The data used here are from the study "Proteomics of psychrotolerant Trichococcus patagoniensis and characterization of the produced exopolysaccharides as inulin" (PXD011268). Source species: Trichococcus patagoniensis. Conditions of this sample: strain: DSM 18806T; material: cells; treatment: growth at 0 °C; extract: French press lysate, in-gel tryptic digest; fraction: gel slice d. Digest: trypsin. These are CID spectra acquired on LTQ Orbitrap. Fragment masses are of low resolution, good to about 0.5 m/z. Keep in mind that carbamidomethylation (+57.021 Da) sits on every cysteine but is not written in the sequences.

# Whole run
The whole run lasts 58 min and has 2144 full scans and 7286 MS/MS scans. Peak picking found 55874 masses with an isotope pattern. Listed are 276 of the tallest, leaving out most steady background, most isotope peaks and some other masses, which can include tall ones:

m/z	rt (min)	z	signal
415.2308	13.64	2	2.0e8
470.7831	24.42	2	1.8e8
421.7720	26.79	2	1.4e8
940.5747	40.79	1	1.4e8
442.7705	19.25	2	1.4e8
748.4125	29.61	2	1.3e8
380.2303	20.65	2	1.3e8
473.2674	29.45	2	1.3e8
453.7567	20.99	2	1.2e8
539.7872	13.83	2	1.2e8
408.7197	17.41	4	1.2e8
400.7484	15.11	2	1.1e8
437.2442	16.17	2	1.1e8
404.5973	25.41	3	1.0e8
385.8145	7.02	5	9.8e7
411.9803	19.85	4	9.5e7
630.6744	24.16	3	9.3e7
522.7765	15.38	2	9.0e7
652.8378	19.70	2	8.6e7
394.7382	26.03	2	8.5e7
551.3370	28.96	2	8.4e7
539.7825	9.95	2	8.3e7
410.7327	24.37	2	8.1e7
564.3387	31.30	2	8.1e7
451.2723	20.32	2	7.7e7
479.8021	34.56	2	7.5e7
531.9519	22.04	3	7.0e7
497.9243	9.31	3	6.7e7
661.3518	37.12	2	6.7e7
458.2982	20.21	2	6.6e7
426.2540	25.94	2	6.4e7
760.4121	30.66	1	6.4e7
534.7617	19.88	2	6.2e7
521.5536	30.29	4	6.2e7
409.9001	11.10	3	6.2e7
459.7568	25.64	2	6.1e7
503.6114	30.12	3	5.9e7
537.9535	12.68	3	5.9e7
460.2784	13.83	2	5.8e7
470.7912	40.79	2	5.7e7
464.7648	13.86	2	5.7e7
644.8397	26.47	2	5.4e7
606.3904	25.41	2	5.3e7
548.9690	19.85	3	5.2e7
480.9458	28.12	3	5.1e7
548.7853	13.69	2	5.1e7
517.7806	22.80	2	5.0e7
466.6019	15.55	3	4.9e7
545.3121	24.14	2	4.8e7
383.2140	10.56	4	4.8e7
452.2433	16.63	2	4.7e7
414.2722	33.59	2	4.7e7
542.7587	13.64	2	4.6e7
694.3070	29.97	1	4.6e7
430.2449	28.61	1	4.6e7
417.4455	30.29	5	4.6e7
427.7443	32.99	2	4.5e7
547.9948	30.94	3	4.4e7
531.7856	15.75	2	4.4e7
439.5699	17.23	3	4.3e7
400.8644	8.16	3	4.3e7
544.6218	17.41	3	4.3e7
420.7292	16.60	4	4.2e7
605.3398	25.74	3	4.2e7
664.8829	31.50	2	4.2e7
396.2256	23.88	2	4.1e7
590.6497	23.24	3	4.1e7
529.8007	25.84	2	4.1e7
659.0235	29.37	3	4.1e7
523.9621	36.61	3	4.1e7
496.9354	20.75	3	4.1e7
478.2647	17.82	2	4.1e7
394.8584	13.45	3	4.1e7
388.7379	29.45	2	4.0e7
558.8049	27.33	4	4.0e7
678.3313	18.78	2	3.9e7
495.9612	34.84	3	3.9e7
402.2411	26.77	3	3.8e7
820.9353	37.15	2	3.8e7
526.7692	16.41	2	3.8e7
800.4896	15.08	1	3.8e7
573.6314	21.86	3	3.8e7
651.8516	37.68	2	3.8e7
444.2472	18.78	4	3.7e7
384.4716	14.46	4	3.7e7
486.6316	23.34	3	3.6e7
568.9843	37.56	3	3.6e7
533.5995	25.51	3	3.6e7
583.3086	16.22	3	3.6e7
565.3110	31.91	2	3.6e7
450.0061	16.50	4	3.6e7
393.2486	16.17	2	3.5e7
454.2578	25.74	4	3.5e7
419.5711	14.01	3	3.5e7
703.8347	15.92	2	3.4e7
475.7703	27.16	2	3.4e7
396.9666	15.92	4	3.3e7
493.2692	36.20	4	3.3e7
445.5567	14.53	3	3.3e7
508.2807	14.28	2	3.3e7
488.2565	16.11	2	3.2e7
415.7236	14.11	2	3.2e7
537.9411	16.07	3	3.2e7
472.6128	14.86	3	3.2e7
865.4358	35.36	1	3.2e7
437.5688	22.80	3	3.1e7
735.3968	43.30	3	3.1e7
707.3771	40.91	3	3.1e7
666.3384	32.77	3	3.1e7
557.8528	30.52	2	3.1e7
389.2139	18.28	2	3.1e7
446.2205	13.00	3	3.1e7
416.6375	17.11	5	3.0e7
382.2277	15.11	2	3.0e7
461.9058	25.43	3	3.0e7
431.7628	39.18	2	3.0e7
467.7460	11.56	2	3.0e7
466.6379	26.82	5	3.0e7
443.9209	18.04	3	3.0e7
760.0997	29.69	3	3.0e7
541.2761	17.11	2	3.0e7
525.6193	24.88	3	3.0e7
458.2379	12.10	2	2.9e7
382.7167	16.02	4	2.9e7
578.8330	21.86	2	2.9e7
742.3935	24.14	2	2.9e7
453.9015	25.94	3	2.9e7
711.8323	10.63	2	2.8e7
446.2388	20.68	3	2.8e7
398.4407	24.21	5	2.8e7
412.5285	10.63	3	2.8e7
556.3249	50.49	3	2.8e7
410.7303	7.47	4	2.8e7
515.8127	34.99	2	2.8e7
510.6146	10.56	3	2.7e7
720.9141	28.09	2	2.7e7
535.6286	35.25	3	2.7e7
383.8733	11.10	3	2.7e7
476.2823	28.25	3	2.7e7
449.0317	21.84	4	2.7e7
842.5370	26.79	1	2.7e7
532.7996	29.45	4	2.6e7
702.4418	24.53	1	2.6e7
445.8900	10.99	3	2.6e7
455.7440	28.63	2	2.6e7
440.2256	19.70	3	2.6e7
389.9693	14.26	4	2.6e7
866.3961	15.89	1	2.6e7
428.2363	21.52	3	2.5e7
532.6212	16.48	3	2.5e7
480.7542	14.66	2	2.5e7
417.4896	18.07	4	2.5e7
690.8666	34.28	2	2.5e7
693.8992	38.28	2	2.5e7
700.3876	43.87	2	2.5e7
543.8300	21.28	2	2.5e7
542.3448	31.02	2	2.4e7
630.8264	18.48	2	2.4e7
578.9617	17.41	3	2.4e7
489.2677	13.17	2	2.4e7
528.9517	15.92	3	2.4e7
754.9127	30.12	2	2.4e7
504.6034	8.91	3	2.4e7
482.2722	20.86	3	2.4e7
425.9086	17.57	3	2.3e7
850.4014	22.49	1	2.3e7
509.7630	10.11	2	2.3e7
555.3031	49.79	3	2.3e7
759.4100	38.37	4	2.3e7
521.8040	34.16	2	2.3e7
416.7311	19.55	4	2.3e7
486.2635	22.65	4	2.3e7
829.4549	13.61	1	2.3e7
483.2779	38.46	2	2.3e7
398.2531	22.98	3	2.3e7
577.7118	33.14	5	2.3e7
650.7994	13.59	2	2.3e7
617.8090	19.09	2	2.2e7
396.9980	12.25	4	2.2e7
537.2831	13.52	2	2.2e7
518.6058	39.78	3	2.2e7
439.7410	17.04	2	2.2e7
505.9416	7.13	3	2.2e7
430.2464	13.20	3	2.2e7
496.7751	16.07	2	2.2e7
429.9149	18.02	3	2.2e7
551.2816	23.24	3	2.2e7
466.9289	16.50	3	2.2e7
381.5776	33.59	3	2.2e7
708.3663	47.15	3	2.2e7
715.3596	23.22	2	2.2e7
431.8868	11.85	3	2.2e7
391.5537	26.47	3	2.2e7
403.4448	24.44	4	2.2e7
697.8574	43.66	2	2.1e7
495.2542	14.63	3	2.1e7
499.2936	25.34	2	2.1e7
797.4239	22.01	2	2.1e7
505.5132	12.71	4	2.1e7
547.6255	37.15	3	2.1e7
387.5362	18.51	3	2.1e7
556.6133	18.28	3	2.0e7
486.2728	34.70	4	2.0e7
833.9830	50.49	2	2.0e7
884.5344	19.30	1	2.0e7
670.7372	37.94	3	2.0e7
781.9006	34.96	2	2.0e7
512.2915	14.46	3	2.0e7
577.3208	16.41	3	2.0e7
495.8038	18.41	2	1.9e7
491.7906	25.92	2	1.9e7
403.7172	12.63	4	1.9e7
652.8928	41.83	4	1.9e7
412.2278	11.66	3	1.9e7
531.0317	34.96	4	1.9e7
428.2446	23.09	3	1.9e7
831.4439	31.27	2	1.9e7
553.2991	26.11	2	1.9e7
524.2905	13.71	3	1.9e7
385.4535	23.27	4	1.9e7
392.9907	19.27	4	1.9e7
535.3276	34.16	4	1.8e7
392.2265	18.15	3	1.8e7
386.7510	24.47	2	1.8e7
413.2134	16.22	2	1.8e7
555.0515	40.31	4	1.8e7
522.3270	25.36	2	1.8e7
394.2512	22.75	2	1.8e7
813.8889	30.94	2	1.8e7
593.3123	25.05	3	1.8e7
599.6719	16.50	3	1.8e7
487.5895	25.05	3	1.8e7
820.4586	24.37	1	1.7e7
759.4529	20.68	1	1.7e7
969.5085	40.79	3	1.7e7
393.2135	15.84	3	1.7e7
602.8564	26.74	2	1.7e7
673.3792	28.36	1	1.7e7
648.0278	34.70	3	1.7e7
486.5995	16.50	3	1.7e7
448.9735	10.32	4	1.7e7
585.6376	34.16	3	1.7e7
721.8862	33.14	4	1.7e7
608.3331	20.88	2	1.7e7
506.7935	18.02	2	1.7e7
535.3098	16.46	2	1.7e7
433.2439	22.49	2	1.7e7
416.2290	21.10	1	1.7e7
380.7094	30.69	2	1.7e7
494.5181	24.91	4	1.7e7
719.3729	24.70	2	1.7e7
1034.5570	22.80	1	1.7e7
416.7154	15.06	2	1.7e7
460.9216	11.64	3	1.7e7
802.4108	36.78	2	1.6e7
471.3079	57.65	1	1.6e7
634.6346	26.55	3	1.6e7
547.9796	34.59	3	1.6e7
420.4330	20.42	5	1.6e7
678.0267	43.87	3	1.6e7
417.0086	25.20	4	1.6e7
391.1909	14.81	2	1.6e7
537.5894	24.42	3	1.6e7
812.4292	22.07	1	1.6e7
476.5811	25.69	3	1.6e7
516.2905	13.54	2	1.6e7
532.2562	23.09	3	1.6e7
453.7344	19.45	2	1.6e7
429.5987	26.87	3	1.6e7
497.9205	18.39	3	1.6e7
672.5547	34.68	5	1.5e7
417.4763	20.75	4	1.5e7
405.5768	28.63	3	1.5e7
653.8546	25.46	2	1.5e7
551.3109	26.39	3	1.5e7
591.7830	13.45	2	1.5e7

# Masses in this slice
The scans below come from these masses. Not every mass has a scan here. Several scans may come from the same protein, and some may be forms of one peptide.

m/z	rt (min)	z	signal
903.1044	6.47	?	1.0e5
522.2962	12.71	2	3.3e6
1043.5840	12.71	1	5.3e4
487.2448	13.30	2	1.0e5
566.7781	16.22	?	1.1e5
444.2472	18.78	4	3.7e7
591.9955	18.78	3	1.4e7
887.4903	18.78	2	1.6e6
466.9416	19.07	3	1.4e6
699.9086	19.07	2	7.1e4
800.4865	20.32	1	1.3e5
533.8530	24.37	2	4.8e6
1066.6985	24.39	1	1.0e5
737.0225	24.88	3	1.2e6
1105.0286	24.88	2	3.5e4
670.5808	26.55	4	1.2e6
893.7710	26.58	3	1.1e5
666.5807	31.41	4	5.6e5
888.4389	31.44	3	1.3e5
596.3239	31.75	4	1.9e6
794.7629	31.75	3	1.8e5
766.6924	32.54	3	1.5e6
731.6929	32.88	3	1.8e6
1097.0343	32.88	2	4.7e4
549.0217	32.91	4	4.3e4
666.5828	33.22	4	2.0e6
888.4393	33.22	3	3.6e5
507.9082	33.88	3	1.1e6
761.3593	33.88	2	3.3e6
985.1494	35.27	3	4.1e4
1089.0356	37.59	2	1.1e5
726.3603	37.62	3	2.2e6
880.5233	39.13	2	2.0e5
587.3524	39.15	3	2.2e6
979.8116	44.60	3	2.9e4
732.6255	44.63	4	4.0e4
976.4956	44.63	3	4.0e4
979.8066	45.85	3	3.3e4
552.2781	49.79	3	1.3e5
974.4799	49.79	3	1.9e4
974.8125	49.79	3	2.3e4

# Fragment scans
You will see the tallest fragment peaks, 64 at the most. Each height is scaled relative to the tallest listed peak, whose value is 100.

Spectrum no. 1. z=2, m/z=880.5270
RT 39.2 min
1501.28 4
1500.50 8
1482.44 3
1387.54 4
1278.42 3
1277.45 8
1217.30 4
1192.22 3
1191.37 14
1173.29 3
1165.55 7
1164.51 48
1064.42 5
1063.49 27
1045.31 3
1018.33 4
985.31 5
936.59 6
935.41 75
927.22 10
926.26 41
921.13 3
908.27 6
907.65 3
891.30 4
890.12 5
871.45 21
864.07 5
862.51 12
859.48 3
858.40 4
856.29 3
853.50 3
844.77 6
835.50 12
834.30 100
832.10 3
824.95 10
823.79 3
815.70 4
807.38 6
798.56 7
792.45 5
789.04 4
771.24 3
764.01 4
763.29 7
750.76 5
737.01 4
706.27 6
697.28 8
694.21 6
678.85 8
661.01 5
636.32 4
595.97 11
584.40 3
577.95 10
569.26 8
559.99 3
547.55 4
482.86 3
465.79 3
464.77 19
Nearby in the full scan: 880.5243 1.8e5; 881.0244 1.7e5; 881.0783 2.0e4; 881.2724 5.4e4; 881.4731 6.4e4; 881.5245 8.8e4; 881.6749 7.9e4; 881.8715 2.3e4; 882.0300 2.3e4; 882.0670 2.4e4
Explained peaks: 464.77 = b4-H2O | 465.79 = b4-H2O isotope | 482.86 = b4 | 569.26 = y5 | 577.95 = b5-H2O | 595.97 = b5 | 697.28 = b6 | 763.29 = y14 2+ | 834.30 = y8 | 835.50 = y8 isotope | 871.45 = p-H2O 2+ | 908.27 = b8-H2O | 926.26 = b8 | 927.22 = b8 isotope | 935.41 = y9 | 936.59 = y9 isotope | 1063.49 = y10 | 1064.42 = y10 isotope | 1164.51 = y11 | 1165.55 = y11 isotope | 1173.29 = b11-H2O | 1191.37 = b11 | 1192.22 = b11 isotope | 1277.45 = y12 | 1278.42 = y12 isotope | 1387.54 = b13 | 1500.50 = b14
Proposed peptide: SFTFITKTPPAPVLLK
Conf.: 99%
Other possibilities: none

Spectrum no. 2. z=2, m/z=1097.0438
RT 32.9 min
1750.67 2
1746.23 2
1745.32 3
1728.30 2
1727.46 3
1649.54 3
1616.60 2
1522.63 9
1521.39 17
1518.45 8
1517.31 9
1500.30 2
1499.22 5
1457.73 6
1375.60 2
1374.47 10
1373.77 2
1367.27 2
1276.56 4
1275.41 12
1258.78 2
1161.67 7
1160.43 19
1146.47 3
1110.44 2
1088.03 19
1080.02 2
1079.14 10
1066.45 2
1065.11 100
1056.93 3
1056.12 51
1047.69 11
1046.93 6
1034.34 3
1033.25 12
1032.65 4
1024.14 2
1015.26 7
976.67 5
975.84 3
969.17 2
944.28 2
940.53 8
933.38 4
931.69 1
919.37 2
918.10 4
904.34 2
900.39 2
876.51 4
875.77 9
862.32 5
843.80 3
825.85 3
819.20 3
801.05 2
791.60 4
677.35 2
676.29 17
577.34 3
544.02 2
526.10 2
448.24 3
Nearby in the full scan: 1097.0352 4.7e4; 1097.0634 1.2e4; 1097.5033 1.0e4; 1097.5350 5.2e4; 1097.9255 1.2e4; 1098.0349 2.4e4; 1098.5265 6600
Explained peaks: 448.24 = y4 | 526.10 = b5-H2O | 577.34 = y5 | 676.29 = y6 | 677.35 = y6 isotope | 819.20 = b7 | 862.32 = y8 | 875.77 = y16 2+ | 918.10 = b8 | 933.38 = y9 | 940.53 = y17 2+ | 975.84 = y18 2+ | 1015.26 = b9-H2O | 1033.25 = b9 | 1034.34 = b9 isotope | 1088.03 = p-H2O 2+ | 1146.47 = b10 | 1160.43 = y11 | 1275.41 = y12 | 1276.56 = y12 isotope | 1374.47 = y13 | 1375.60 = y13 isotope | 1517.31 = b14 | 1518.45 = b14 isotope | 1521.39 = y14 | 1616.60 = b15 | 1649.54 = y15 | 1727.46 = b16-H2O | 1728.30 = b16-H2O isotope
Proposed peptide: EIAETKM(ox)VDLNAADVEAAMR
Conf.: 99%
Other possibilities: none

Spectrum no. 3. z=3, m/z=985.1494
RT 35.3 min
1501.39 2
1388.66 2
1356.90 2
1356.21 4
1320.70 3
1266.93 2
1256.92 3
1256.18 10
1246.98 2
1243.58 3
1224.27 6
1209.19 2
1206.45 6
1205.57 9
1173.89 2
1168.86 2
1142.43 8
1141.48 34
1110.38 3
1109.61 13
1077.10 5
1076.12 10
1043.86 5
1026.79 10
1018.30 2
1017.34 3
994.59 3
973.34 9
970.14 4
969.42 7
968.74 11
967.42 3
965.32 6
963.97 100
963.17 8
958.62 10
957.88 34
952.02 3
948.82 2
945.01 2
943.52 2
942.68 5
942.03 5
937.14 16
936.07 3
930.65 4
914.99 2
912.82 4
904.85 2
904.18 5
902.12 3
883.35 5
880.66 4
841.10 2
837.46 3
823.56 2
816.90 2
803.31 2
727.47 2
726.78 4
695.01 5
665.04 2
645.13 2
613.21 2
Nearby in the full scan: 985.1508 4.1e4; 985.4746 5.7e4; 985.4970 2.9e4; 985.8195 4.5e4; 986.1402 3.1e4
Relative to scan 2, this peptide measures about 760.35 Da heavier. Moved by the same mass, divided by the ion's charge: scan 2's y16 2+ to 1256.18 (y23 2+ here), y17 2+ to 1320.70 (y24 2+ here), y18 2+ to 1356.21 (y25 2+ here).
Explained peaks: 726.78 = y13 2+ | 968.74 = y18 2+ | 1026.79 = y19 2+ | 1076.12 = y20 2+ | 1141.48 = y21 2+ | 1205.57 = y22 2+ | 1256.18 = y23 2+ | 1320.70 = y24 2+ | 1356.21 = y25 2+
Proposed peptide: EIAETKMVDLNAADVEAAM(ox)RM(ox)VEGTAR
Conf.: 90%
Other possibilities: none

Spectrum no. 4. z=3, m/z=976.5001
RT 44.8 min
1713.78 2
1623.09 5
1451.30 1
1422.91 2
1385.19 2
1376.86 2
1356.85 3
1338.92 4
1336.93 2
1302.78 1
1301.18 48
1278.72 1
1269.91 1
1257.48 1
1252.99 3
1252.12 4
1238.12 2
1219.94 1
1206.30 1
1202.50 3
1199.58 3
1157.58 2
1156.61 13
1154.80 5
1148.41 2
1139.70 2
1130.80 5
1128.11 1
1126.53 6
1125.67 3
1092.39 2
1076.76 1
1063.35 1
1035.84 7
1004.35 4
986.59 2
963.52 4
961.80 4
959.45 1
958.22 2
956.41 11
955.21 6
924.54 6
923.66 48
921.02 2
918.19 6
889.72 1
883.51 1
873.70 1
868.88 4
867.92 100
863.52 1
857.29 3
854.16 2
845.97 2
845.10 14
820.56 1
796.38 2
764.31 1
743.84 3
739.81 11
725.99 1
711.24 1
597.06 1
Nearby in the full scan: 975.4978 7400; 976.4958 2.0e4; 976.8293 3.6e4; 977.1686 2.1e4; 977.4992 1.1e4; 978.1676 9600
Explained peaks: 743.84 = y12 2+ | 857.29 = y14 2+ | 867.92 = y24 3+ | 923.66 = y26 3+ | 1125.67 = b13-H2O | 1154.80 = y21 2+ | 1301.18 = y24 2+ | 1385.19 = y26 2+
Proposed peptide: ASPAPPVGPALGQAQVNIMGFCKEFNAR
Conf.: 98%
Other possibilities: none

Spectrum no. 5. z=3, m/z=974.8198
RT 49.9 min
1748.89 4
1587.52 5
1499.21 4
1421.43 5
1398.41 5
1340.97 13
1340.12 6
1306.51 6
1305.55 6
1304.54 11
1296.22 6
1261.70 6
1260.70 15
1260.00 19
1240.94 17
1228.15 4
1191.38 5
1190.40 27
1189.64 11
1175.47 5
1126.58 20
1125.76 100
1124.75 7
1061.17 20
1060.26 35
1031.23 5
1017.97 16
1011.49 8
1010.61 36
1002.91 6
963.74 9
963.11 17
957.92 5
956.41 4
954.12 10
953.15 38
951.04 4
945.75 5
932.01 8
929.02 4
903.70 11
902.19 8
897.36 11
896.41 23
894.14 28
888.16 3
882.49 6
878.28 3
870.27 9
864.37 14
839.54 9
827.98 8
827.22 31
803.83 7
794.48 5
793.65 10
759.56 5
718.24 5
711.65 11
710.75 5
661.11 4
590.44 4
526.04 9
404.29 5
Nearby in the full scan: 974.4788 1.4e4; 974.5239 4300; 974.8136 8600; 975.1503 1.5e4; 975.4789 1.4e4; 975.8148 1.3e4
Explained peaks: 404.29 = y4 | 526.04 = y9 2+ | 710.75 = y13 2+ | 759.56 = y14-H2O 2+ | 793.65 = y22 3+ | 803.83 = y15 2+ | 827.22 = y23 3+ | 839.54 = y16 2+ | 870.27 = y24 3+ | 894.14 = y25 3+ | 896.41 = y17 2+ | 953.15 = y18 2+ | 1010.61 = y19 2+ | 1060.26 = y20 2+ | 1125.76 = y21 2+ | 1175.47 = y11-NH3 | 1189.64 = y22 2+ | 1260.00 = b23 2+ | 1304.54 = y24 2+ or y12-NH3 | 1340.12 = y25 2+
Proposed peptide: EIAETKMVDLNAADVEAAMRMVEGTAR isolated at M+1
Conf.: 98%
Other possibilities: none

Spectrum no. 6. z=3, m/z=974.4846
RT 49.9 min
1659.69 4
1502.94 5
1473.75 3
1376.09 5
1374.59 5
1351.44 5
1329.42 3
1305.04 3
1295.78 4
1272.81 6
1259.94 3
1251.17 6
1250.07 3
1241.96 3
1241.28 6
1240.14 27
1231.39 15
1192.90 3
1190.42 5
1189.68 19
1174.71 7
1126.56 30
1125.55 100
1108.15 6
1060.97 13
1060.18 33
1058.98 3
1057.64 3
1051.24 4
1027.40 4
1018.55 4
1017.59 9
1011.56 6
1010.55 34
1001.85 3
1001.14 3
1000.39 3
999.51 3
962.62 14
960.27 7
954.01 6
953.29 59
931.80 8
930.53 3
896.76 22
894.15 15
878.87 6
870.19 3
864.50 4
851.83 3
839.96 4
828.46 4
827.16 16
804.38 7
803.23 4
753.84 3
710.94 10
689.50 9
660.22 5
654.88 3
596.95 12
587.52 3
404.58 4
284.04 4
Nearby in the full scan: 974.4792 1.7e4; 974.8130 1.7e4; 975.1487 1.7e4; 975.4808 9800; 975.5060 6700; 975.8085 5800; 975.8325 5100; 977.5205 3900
Compared with scan 3, this peptide measures about 31.99 Da lighter. Shifted by that mass, divided by the ion's charge: that scan's y13 2+ to 710.94, y19 2+ to 1010.55, y20 2+ to 1060.18, y21 2+ to 1125.55, y22 2+ to 1189.68.
Explained peaks: 596.95 = y11 2+ | 710.94 = y13 2+ | 803.23 = b7 | 827.16 = y23 3+ | 894.15 = y25 3+ | 896.76 = y17 2+ | 931.80 = y26 3+ | 953.29 = y18 2+ | 999.51 = b9-H2O | 1000.39 = b9-NH3 | 1010.55 = y19 2+ | 1017.59 = b9 | 1018.55 = b9 isotope | 1060.18 = y20 2+ | 1125.55 = y21 2+ | 1174.71 = y11-H2O | 1189.68 = y22 2+ | 1231.39 = y23-H2O 2+ | 1240.14 = y23 2+
Proposed peptide: EIAETKMVDLNAADVEAAMRMVEGTAR
Conf.: 99%
Other possibilities: none

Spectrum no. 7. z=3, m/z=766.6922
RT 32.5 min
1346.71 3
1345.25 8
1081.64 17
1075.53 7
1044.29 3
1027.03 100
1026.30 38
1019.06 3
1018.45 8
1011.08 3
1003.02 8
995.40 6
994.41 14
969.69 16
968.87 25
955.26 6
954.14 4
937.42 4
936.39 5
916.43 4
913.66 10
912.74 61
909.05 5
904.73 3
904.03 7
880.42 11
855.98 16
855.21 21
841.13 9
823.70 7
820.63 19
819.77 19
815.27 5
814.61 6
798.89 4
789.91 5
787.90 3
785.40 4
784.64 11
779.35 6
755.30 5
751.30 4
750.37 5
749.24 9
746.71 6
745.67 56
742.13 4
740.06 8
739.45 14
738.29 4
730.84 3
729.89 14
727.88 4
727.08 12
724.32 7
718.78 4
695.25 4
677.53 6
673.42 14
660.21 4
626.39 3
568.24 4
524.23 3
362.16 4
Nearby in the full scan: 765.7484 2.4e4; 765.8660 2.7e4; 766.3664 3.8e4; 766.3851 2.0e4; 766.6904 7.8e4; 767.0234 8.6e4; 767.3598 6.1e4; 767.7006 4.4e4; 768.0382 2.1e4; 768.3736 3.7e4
Compared with scan 3, the neutral mass is about 655.37 Da lighter. Shared peaks include that scan's y13 2+, y18 2+ and y19 2+.
Explained peaks: 362.16 = b3 | 660.21 = b6 | 677.53 = y12 2+ | 727.08 = y13 2+ | 784.64 = y14 2+ | 819.77 = y15 2+ | 855.21 = y16 2+ | 912.74 = y17 2+ | 968.87 = y18 2+ | 1026.30 = y19 2+
Proposed peptide: M(ox)VDLNAADVEAAMRM(diox)VEGTAR
Conf.: 50%
Other possibilities: M(ox)VDLNAADVEAAM(diox)RMVEGTAR, 35%
Same sequence; the site is what is uncertain.

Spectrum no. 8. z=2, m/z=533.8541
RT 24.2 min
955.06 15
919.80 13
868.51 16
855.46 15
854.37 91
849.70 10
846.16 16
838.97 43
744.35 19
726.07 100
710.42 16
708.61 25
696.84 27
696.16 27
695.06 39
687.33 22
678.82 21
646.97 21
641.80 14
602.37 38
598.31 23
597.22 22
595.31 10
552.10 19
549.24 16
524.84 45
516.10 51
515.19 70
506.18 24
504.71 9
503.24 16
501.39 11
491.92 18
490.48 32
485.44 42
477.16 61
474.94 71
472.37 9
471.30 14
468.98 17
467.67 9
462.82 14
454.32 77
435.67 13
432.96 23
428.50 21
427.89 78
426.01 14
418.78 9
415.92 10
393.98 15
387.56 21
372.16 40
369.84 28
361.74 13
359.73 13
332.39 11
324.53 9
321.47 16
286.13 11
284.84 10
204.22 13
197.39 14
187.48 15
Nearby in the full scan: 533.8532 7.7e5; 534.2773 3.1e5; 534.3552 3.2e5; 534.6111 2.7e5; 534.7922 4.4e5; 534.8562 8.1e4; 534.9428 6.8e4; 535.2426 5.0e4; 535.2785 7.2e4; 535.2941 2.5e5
Explained peaks: 204.22 = y2 | 372.16 = y4 | 427.89 = y8 2+ | 454.32 = b4 | 477.16 = y9 2+ | 485.44 = y5 | 524.84 = p-H2O 2+ | 726.07 = y7 | 854.37 = y8 | 855.46 = y8 isotope
Proposed peptide: LVKLQIPAGK
Conf.: 95%
Other possibilities: none

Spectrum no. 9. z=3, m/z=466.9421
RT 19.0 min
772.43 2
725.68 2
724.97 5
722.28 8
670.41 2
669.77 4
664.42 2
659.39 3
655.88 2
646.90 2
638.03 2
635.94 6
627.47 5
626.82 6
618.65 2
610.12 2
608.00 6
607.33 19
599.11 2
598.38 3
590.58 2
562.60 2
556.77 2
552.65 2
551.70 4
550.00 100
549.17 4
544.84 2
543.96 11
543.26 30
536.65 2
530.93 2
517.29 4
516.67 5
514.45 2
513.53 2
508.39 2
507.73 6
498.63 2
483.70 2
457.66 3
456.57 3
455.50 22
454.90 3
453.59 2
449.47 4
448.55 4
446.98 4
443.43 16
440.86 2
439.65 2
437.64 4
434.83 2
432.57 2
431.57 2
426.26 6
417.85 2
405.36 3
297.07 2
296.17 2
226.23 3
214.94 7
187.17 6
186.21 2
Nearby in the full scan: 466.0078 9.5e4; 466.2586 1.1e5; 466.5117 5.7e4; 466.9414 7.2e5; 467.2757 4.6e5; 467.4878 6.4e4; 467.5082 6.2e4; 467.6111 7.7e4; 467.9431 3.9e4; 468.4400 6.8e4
Explained peaks: 443.43 = y8 2+ or y12 3+ | 543.26 = y10 2+ | 607.33 = y11 2+ | 659.39 = y6 | 722.28 = b7-H2O
Proposed peptide: ANKAELIERVAGK
Conf.: 99%
Other possibilities: none

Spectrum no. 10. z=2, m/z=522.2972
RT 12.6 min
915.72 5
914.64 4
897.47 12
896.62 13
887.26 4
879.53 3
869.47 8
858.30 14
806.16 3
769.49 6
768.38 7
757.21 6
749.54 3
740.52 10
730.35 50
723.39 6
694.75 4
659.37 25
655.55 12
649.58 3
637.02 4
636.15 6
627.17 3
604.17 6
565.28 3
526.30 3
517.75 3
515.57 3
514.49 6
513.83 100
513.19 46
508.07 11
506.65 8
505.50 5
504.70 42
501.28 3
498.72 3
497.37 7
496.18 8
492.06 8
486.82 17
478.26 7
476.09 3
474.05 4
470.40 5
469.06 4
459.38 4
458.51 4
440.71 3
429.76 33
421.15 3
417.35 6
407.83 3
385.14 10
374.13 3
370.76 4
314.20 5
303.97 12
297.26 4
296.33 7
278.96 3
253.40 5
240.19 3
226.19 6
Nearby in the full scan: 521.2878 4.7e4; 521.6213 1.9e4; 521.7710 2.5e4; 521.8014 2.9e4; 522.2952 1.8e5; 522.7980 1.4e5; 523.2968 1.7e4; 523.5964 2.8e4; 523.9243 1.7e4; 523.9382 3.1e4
Explained peaks: 303.97 = y2 | 314.20 = b3 | 385.14 = b4 | 417.35 = y3 | 429.76 = y7 2+ | 486.82 = y8 2+ | 496.18 = b5-H2O | 513.19 = p-H2O 2+ | 627.17 = b6 | 659.37 = y5 | 723.39 = b7-NH3 | 730.35 = y6 | 740.52 = b7 | 858.30 = y7 | 869.47 = b8
Proposed peptide: ANKAELIER
Conf.: 99%
Other possibilities: none

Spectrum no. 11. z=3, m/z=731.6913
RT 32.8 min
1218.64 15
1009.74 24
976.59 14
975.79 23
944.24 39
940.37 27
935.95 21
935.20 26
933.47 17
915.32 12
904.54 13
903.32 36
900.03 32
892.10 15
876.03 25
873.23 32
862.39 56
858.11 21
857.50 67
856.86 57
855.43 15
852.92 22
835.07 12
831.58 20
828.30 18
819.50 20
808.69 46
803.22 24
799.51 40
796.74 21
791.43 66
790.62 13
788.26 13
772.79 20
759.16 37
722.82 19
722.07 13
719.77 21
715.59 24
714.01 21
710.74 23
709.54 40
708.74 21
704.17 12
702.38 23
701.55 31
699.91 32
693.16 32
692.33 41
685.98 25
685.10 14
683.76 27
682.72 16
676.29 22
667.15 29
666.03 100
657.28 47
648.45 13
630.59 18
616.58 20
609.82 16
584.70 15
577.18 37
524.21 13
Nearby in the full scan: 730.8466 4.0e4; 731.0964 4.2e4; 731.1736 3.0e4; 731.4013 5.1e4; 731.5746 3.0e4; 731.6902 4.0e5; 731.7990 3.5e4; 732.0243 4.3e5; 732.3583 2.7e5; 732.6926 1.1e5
Same neutral mass as scan 2, at another charge and at about the same time. The peaks in common include scan 2's b7, y5, y6, y8, y9, y16 2+ and y17 2+.
Explained peaks: 524.21 = y10 2+ | 577.18 = y5 | 676.29 = y6 | 759.16 = b14 2+ | 791.43 = y7 | 808.69 = b15 2+ | 819.50 = b7 | 862.39 = y8 | 873.23 = b16 2+ | 876.03 = y16 2+ | 933.47 = y9 | 940.37 = y17 2+ | 944.24 = b18 2+
Proposed peptide: EIAETKM(ox)VDLNAADVEAAMR
Conf.: 99%
Other possibilities: none

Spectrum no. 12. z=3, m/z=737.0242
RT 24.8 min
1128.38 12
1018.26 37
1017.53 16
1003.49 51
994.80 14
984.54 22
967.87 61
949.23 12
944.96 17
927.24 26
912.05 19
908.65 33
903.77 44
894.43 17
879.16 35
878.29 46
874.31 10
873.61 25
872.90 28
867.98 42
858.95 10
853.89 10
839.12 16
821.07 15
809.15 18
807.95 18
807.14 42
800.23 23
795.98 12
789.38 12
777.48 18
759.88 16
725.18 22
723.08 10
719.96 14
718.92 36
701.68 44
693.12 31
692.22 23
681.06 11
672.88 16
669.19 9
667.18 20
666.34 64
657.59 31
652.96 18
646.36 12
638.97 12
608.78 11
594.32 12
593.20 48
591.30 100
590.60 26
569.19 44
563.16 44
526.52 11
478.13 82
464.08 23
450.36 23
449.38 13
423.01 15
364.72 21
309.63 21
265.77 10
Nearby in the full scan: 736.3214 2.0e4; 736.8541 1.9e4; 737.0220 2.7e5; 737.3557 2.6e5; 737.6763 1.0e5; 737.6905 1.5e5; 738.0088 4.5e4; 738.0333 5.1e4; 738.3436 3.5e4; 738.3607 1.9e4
Relative to scan 2, the neutral mass is about 15.98 Da heavier. Moved by the same mass: that scan's y4 to 464.08, y5 to 593.20, y6 to 692.22, y8 to 878.29, y9 to 949.23.
Explained peaks: 464.08 = y4 | 593.20 = y5 | 594.32 = y5 isotope | 646.36 = y12 2+ | 666.34 = b12 2+ | 692.22 = y6 | 701.68 = b13 2+ | 807.14 = y7 | 807.95 = y7 isotope | 873.61 = b16 2+ | 878.29 = y8 | 908.65 = b17 2+ | 949.23 = y9 | 1018.26 = b19 2+
Proposed peptide: EIAETKM(ox)VDLNAADVEAAM(ox)R
Conf.: 90%
Other possibilities: none

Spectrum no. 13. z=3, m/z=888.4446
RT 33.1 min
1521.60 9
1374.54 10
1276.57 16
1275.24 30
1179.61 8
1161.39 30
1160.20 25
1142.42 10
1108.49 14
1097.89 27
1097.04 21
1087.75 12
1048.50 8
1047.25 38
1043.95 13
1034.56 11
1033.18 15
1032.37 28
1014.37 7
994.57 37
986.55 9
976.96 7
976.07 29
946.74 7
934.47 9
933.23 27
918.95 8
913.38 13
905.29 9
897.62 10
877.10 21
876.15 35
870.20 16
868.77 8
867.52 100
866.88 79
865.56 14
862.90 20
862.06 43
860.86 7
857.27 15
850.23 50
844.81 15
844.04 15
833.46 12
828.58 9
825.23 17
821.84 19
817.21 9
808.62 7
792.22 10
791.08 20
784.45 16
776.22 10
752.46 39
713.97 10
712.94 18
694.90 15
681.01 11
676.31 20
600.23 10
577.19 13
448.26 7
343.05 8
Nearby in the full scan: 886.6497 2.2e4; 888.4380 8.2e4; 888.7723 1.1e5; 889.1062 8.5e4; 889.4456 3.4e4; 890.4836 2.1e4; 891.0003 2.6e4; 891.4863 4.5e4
Against scan 2, this peptide measures about 470.24 Da heavier. The peaks in common include that scan's y8, y9, y11, y12, y13, y14, y16 2+ and y18 2+.
Explained peaks: 343.05 = b3 | 577.19 = y5 | 600.23 = b5 | 676.31 = y6 | 694.90 = b12 2+ | 752.46 = b13 2+ | 791.08 = y7 | 792.22 = y7 isotope | 808.62 = b14 2+ | 825.23 = y15 2+ | 850.23 = y23 3+ | 862.06 = y8 | 862.90 = y8 isotope | 865.56 = b15 2+ | 866.88 = y16-H2O 2+ | 876.15 = y16 2+ | 913.38 = b8 | 933.23 = y9 | 976.07 = y18 2+ | 994.57 = b18 2+ | 1014.37 = b9 | 1032.37 = y19 2+ | 1043.95 = b19 2+ | 1047.25 = y10 | 1097.04 = y20 2+ | 1108.49 = b20 2+ | 1142.42 = b10 | 1160.20 = y11 | 1161.39 = y21 2+ | 1179.61 = b22 2+ | 1275.24 = y12 | 1374.54 = y13 | 1521.60 = y14
Proposed peptide: DQVKEIAETKM(ox)VDLNAADVEAAMR
Conf.: 99%
Other possibilities: none

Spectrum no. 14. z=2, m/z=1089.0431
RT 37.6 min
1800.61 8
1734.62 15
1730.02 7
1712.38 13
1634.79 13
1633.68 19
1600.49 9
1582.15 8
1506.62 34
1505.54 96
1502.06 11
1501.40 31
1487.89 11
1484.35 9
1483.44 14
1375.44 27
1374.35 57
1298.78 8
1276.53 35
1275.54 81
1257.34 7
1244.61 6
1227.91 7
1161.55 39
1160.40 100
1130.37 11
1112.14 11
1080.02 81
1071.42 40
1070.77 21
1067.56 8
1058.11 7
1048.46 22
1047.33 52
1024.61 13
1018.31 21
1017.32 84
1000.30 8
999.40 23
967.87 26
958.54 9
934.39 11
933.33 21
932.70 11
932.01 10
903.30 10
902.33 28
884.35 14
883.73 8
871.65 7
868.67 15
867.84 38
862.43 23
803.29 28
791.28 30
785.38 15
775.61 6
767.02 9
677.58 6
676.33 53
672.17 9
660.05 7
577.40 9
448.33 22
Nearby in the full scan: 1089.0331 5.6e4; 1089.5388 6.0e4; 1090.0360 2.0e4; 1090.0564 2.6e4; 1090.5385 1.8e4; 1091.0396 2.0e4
Relative to scan 11, this peptide measures about 15.98 Da lighter. Recurring here: that scan's y5, y6, y7, y8 and y9. Moved by the same mass, divided by the ion's charge: that scan's b7 to 803.29, y16 2+ to 867.84, y17 2+ to 932.70.
Explained peaks: 448.33 = y4 | 577.40 = y5 | 672.17 = b6 | 676.33 = y6 | 785.38 = b7-H2O | 791.28 = y7 | 803.29 = b7 | 862.43 = y8 | 867.84 = y16 2+ | 884.35 = b8-H2O | 902.33 = b8 | 903.30 = b8 isotope | 932.70 = y17 2+ | 933.33 = y9 | 934.39 = y9 isotope | 967.87 = y18 2+ | 999.40 = b9-H2O | 1017.32 = b9 | 1018.31 = b9 isotope | 1024.61 = y19 2+ | 1047.33 = y10 | 1048.46 = y10 isotope | 1080.02 = p-H2O 2+ | 1130.37 = b10 | 1160.40 = y11 | 1161.55 = y11 isotope | 1244.61 = b11 | 1257.34 = y12-H2O | 1275.54 = y12 | 1276.53 = y12 isotope | 1374.35 = y13 | 1375.44 = y13 isotope | 1501.40 = b14 | 1505.54 = y14 | 1506.62 = y14 isotope | 1600.49 = b15 | 1633.68 = y15 | 1634.79 = y15 isotope | 1734.62 = y16 | 1800.61 = b17
Proposed peptide: EIAETKMVDLNAADVEAAMR
Conf.: 99%
Other possibilities: none

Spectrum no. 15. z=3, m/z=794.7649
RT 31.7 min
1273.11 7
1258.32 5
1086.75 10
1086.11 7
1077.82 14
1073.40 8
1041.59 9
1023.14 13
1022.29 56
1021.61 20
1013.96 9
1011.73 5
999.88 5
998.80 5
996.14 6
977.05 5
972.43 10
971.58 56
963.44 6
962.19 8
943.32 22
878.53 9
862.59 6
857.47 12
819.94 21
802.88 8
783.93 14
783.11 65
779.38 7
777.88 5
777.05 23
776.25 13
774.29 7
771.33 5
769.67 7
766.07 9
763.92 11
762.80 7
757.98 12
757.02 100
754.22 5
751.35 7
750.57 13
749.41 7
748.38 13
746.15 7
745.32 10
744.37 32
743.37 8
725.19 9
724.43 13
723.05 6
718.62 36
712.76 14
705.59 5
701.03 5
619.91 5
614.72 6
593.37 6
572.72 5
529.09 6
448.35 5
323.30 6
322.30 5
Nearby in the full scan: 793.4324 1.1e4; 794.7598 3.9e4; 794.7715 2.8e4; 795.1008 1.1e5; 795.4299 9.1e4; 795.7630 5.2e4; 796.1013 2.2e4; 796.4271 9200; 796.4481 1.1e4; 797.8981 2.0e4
Explained peaks: 718.62 = y20-H2O 3+ | 724.43 = y20 3+ | 744.37 = y7 | 745.32 = y7 isotope | 757.02 = y21 3+ | 819.94 = b15 2+ | 857.47 = y8 | 878.53 = y16 2+ | 943.32 = y17 2+ | 971.58 = y18 2+ | 1022.29 = y19 2+ | 1041.59 = b19 2+ | 1086.11 = y20 2+
Proposed peptide: NPQTGEEIQIEASKIPAFKPGK
Conf.: 99%
Other possibilities: none

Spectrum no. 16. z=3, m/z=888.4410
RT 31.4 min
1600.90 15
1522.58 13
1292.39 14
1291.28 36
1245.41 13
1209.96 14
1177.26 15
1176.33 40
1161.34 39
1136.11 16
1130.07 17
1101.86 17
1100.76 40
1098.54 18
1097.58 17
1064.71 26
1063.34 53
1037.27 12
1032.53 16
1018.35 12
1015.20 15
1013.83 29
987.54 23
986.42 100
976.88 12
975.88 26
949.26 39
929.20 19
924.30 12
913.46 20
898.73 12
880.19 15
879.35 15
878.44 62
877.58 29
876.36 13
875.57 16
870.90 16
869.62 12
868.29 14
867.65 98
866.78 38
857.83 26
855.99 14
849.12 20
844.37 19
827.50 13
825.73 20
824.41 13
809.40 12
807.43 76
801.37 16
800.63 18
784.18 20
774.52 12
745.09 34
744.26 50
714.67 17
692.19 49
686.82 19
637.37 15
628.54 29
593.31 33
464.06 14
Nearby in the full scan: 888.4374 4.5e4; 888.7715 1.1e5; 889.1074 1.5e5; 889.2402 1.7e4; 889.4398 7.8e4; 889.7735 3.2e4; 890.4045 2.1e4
Same precursor as scan 13, but 2 min earlier. A modification may sit on another residue here, which would move the fragments between the two sites. Recurring here: that scan's b8, y18 2+, y19 2+ and y21 2+.
Explained peaks: 464.06 = y4 | 593.31 = y5 | 637.37 = b11 2+ or y12-H2O 2+ | 686.82 = b12 2+ or y13-H2O 2+ | 692.19 = y6 | 744.26 = b13 2+ | 774.52 = y21 3+ | 784.18 = b7 | 807.43 = y7 or y22 3+ | 825.73 = y15 2+ | 857.83 = b15 2+ | 878.44 = y8 | 879.35 = y8 isotope | 913.46 = b8 | 929.20 = b17 2+ | 949.26 = y9 | 975.88 = y18 2+ | 986.42 = b18 2+ | 1032.53 = y19 2+ | 1063.34 = y10 | 1100.76 = b20 2+ | 1136.11 = b21 2+ | 1161.34 = y21 2+ | 1176.33 = y11 | 1177.26 = y11 isotope | 1245.41 = b23 2+ or a11 | 1291.28 = y12 | 1292.39 = y12 isotope
Proposed peptide: DQVKEIAETKMVDLNAADVEAAM(ox)R
Conf.: 99%
Other possibilities: none

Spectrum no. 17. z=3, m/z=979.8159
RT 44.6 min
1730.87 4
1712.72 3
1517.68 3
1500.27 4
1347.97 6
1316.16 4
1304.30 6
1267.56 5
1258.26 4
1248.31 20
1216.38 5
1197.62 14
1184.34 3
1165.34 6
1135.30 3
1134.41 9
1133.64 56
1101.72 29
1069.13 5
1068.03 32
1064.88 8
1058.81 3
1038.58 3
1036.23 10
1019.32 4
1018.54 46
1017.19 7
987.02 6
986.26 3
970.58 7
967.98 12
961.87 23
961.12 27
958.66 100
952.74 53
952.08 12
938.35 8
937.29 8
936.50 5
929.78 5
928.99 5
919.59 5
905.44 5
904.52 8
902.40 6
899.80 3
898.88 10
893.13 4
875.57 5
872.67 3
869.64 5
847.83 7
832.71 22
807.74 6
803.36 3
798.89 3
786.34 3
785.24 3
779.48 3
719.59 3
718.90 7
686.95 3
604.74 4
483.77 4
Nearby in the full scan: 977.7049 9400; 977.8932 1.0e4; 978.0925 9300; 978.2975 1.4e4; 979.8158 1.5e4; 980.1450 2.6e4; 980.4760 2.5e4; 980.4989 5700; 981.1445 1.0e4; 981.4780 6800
Compared with scan 3, this peptide measures about 16.00 Da lighter. Moved by the same mass, divided by the ion's charge: scan 3's y13 2+ to 718.90, y18 2+ to 961.12, y19 2+ to 1018.54, y20 2+ to 1068.03, y21 2+ to 1133.64.
Explained peaks: 718.90 = y13 2+ | 779.48 = y7 | 803.36 = b7 | 832.71 = y23 3+ | 902.40 = b8 | 904.52 = y17 2+ | 936.50 = b18 2+ | 937.29 = y26 3+ | 952.08 = y18-H2O 2+ | 961.12 = y18 2+ | 1018.54 = y19 2+ | 1068.03 = y20 2+ | 1133.64 = y21 2+ | 1197.62 = y22 2+ | 1248.31 = y23 2+ | 1267.56 = b23 2+
Proposed peptide: EIAETKMVDLNAADVEAAMRM(ox)VEGTAR
Conf.: 80%
Other possibilities: EIAETKMVDLNAADVEAAM(ox)RMVEGTAR, 20%
Same sequence; the site is what is uncertain.

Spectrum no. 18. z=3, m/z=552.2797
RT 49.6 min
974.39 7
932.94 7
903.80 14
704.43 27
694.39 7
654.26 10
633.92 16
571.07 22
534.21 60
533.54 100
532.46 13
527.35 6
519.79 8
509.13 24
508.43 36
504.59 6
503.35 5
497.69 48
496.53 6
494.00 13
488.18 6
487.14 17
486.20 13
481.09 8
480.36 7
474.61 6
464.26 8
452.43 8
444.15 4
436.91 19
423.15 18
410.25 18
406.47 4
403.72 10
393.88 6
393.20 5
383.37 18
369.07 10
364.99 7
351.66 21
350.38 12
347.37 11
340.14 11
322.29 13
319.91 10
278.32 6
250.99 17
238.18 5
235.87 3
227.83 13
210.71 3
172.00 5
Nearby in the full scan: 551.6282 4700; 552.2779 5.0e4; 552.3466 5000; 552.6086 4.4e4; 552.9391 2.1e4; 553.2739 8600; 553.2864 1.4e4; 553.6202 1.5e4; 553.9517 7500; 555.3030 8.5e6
Explained peaks: none
Proposed peptide: none found

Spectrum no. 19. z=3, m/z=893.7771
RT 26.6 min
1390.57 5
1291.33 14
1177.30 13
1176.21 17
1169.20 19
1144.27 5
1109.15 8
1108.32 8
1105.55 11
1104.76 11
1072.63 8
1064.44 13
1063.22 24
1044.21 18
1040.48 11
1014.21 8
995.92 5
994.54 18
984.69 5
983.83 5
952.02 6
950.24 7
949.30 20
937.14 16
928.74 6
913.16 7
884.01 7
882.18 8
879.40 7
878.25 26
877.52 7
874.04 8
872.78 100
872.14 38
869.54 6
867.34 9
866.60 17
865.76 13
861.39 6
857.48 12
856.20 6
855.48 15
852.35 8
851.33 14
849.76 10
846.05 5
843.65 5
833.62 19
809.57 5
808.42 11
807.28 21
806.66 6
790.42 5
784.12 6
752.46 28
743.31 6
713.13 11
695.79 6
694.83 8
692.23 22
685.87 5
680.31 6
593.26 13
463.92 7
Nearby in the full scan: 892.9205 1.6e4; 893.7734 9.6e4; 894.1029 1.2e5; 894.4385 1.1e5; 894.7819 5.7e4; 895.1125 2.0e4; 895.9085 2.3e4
Relative to scan 13, this peptide measures about 16.00 Da heavier. The peaks in common include that scan's b8, b9, b12 2+, b13 2+, b15 2+, b18 2+, b19 2+ and b20 2+. Shifted by that mass: that scan's y5 to 593.26, y6 to 692.23, y7 to 807.28, y8 to 878.25, y9 to 949.30.
Explained peaks: 593.26 = y5 | 692.23 = y6 | 694.83 = b12 2+ | 713.13 = b6 | 743.31 = b13-H2O 2+ | 752.46 = b13 2+ | 784.12 = b7 | 807.28 = y7 | 808.42 = y7 isotope | 833.62 = y15 2+ | 855.48 = y23 3+ | 865.76 = b15 2+ | 878.25 = y8 | 879.40 = y8 isotope | 884.01 = y16 2+ | 913.16 = b8 | 937.14 = b17 2+ | 949.30 = y9 | 950.24 = y9 isotope | 983.83 = y18 2+ | 994.54 = b18 2+ | 1014.21 = b9 | 1040.48 = y19 2+ | 1044.21 = b19 2+ | 1063.22 = y10 | 1104.76 = y20 2+ | 1108.32 = b20 2+ | 1169.20 = y21 2+ | 1176.21 = y11 | 1177.30 = y11 isotope | 1291.33 = y12 | 1390.57 = y13
Proposed peptide: DQVKEIAETKM(ox)VDLNAADVEAAM(ox)R
Conf.: 99%
Other possibilities: none

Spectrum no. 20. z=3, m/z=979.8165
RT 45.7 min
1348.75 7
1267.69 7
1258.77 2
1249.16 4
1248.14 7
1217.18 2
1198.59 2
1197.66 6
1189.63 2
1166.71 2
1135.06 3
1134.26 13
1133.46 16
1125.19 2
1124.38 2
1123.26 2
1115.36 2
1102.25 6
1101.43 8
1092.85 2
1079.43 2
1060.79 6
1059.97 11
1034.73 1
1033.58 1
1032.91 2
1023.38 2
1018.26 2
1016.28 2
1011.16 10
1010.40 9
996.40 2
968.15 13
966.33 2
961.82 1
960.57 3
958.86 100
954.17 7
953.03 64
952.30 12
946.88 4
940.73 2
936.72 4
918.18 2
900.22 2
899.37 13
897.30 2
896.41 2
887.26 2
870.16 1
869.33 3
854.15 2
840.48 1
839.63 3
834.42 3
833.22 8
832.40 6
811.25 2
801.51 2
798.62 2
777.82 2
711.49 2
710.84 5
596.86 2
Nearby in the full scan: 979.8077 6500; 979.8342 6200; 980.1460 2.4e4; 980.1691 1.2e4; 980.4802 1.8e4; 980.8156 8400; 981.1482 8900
Compared with scan 3, this peptide measures about 16.00 Da lighter. Moved by the same mass, divided by the ion's charge: that scan's y21 2+ to 1133.46, y22 2+ to 1197.66, y23 2+ to 1248.14.
Explained peaks: 710.84 = y13 2+ | 899.37 = y25 3+ | 953.03 = y18 2+ | 1010.40 = y19 2+ or b19 2+ | 1059.97 = y20 2+ | 1133.46 = y21 2+ | 1197.66 = y22 2+ | 1248.14 = y23 2+ | 1267.69 = b23 2+
Proposed peptide: EIAETKM(ox)VDLNAADVEAAMRMVEGTAR
Conf.: 90%
Other possibilities: none

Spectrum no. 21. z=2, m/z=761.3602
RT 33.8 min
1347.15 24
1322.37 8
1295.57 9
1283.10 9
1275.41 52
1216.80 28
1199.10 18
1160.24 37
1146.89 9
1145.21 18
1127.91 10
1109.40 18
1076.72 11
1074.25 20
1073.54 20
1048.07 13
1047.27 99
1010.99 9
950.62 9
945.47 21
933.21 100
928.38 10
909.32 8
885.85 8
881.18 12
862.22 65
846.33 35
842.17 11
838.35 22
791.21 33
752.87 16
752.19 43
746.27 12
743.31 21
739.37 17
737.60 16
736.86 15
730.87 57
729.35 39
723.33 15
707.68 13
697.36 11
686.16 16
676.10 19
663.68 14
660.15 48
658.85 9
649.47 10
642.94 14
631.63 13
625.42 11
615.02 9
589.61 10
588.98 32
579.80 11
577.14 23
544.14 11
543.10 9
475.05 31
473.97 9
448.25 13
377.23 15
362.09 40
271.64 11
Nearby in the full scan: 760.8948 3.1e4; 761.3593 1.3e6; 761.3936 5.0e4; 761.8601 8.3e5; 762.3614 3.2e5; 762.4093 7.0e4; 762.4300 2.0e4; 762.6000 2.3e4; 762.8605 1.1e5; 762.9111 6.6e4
Relative to scan 11, the neutral mass is about 671.35 Da lighter. The peaks in common include scan 11's y5, y6, y7, y8 and y9.
Explained peaks: 362.09 = b3 | 377.23 = y3 | 448.25 = y4 | 475.05 = b4 | 577.14 = y5 | 588.98 = b5 | 660.15 = b6 | 676.10 = y6 | 752.19 = p-H2O 2+ | 791.21 = y7 | 846.33 = b8 | 862.22 = y8 | 933.21 = y9 | 1047.27 = y10 | 1074.25 = b10 | 1145.21 = b11 | 1160.24 = y11 | 1275.41 = y12
Proposed peptide: M(ox)VDLNAADVEAAMR
Conf.: 99%
Other possibilities: none

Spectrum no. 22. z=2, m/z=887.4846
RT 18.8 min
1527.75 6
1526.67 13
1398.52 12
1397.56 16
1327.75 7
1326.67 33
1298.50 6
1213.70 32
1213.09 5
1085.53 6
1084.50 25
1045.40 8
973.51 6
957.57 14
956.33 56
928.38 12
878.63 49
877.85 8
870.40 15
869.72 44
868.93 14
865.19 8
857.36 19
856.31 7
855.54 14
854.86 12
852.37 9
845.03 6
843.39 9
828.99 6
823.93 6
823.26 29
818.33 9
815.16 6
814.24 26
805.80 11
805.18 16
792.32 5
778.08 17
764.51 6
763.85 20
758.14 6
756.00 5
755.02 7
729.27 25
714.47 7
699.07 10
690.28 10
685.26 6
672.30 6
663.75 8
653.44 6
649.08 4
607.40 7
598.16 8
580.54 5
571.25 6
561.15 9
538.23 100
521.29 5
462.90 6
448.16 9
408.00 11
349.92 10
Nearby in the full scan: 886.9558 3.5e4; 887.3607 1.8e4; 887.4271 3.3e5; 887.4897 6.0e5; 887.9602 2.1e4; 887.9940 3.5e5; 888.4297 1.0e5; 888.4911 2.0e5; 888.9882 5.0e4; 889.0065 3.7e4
Explained peaks: 448.16 = y4 | 561.15 = y5 | 663.75 = b12 2+ | 672.30 = y6-H2O | 690.28 = y6 | 729.27 = b7 | 763.85 = b14 2+ | 818.33 = y7 | 828.99 = y15-H2O 2+ | 857.36 = b8 | 878.63 = p-H2O 2+ | 928.38 = a9 | 956.33 = b9 | 1045.40 = y9 | 1084.50 = b10 | 1085.53 = b10 isotope | 1213.70 = b11 | 1326.67 = b12 | 1327.75 = b12 isotope | 1397.56 = b13 | 1398.52 = b13 isotope | 1526.67 = b14 | 1527.75 = b14 isotope
Proposed peptide: VGTVTRDQVKEIAETK
Conf.: 90%
Other possibilities: none

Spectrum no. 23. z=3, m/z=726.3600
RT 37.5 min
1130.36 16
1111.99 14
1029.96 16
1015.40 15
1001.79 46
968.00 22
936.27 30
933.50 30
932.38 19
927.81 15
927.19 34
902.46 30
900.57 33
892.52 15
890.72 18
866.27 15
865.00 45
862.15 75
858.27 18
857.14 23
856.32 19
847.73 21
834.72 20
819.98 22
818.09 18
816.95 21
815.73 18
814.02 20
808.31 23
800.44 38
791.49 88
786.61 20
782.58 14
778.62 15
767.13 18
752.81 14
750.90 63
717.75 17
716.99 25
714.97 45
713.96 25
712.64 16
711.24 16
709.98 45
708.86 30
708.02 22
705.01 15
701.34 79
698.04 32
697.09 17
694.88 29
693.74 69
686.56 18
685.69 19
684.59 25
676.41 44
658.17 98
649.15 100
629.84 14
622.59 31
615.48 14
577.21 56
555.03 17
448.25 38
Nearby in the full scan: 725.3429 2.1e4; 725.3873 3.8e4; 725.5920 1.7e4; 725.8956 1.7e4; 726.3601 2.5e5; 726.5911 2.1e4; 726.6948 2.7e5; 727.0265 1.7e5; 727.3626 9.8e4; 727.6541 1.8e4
The same neutral mass as scan 14, at another charge and at about the same time. Shared peaks include scan 14's b8, y4, y5, y6, y7, y9, y17 2+ and y18 2+.
Explained peaks: 448.25 = y4 | 577.21 = y5 | 658.17 = b12 2+ | 676.41 = y6 | 693.74 = b13 2+ | 791.49 = y7 | 902.46 = b8 | 932.38 = y17 2+ | 933.50 = y9 | 968.00 = y18 2+ | 1001.79 = b19 2+
Proposed peptide: EIAETKMVDLNAADVEAAMR
Conf.: 99%
Other possibilities: none

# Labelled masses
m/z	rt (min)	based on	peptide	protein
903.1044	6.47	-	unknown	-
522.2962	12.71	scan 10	ANKAELIER	DNA-binding protein HU (A0A2T5ILK6)
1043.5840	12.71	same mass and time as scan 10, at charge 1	ANKAELIER	DNA-binding protein HU (A0A2T5ILK6)
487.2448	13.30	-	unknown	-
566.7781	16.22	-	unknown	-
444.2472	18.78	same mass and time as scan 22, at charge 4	VGTVTRDQVKEIAETK	rplK
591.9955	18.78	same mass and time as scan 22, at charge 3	VGTVTRDQVKEIAETK	rplK
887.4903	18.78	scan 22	VGTVTRDQVKEIAETK	rplK
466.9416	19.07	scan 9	ANKAELIERVAGK	DNA-binding protein HU (A0A2T5ILK6)
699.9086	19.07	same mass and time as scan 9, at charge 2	ANKAELIERVAGK	DNA-binding protein HU (A0A2T5ILK6)
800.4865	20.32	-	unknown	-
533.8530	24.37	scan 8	LVKLQIPAGK	rplK
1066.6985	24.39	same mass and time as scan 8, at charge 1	LVKLQIPAGK	rplK
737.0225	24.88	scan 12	EIAETKM(ox)VDLNAADVEAAM(ox)R	rplK
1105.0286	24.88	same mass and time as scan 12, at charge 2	EIAETKM(ox)VDLNAADVEAAM(ox)R	rplK
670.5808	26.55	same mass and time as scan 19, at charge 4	DQVKEIAETKM(ox)VDLNAADVEAAM(ox)R	rplK
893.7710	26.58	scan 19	DQVKEIAETKM(ox)VDLNAADVEAAM(ox)R	rplK
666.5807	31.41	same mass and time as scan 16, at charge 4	DQVKEIAETKMVDLNAADVEAAM(ox)R	rplK
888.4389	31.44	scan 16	DQVKEIAETKMVDLNAADVEAAM(ox)R	rplK
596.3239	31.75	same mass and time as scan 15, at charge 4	NPQTGEEIQIEASKIPAFKPGK	DNA-binding protein HU (A0A2T5ILK6)
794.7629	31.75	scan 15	NPQTGEEIQIEASKIPAFKPGK	DNA-binding protein HU (A0A2T5ILK6)
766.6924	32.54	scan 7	M(ox)VDLNAADVEAAMRM(diox)VEGTAR (site uncertain)	rplK
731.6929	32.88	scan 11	EIAETKM(ox)VDLNAADVEAAMR	rplK
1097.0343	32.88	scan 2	EIAETKM(ox)VDLNAADVEAAMR	rplK
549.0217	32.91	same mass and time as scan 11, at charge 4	EIAETKM(ox)VDLNAADVEAAMR	rplK
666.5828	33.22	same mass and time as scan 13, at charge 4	DQVKEIAETKM(ox)VDLNAADVEAAMR	rplK
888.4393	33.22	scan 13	DQVKEIAETKM(ox)VDLNAADVEAAMR	rplK
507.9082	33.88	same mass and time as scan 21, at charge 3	M(ox)VDLNAADVEAAMR	rplK
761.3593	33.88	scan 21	M(ox)VDLNAADVEAAMR	rplK
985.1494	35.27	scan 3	EIAETKMVDLNAADVEAAM(ox)RM(ox)VEGTAR	rplK
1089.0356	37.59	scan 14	EIAETKMVDLNAADVEAAMR	rplK
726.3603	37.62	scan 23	EIAETKMVDLNAADVEAAMR	rplK
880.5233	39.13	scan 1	SFTFITKTPPAPVLLK	rplK
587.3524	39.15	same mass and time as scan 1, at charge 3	SFTFITKTPPAPVLLK	rplK
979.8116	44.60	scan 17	EIAETKMVDLNAADVEAAMRM(ox)VEGTAR (site uncertain)	rplK
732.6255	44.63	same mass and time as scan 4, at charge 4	ASPAPPVGPALGQAQVNIMGFCKEFNAR	rplK
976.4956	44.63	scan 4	ASPAPPVGPALGQAQVNIMGFCKEFNAR	rplK
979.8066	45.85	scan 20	EIAETKM(ox)VDLNAADVEAAMRMVEGTAR	rplK
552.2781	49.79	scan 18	unknown	-
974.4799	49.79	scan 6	EIAETKMVDLNAADVEAAMRMVEGTAR	rplK
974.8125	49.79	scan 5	EIAETKMVDLNAADVEAAMRMVEGTAR isolated at M+1	rplK

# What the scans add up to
- Scans 1, 2, 3, 4, 5, 6, 7, 8, 11, 12, 13, 14, 16, 17, 19, 20, 21, 22 and 23: 9 peptides of Large ribosomal subunit protein uL11 (rplK, A0A2T5IJA7). These scans cover residues 8-45, 65-80 and 97-133 of its 141 residues.
- Scans 9, 10 and 15: 3 peptides of DNA-binding protein HU (C8U37_10774, A0A2T5ILK6). These scans cover residues 2-14 and 63-84 of its 91 residues.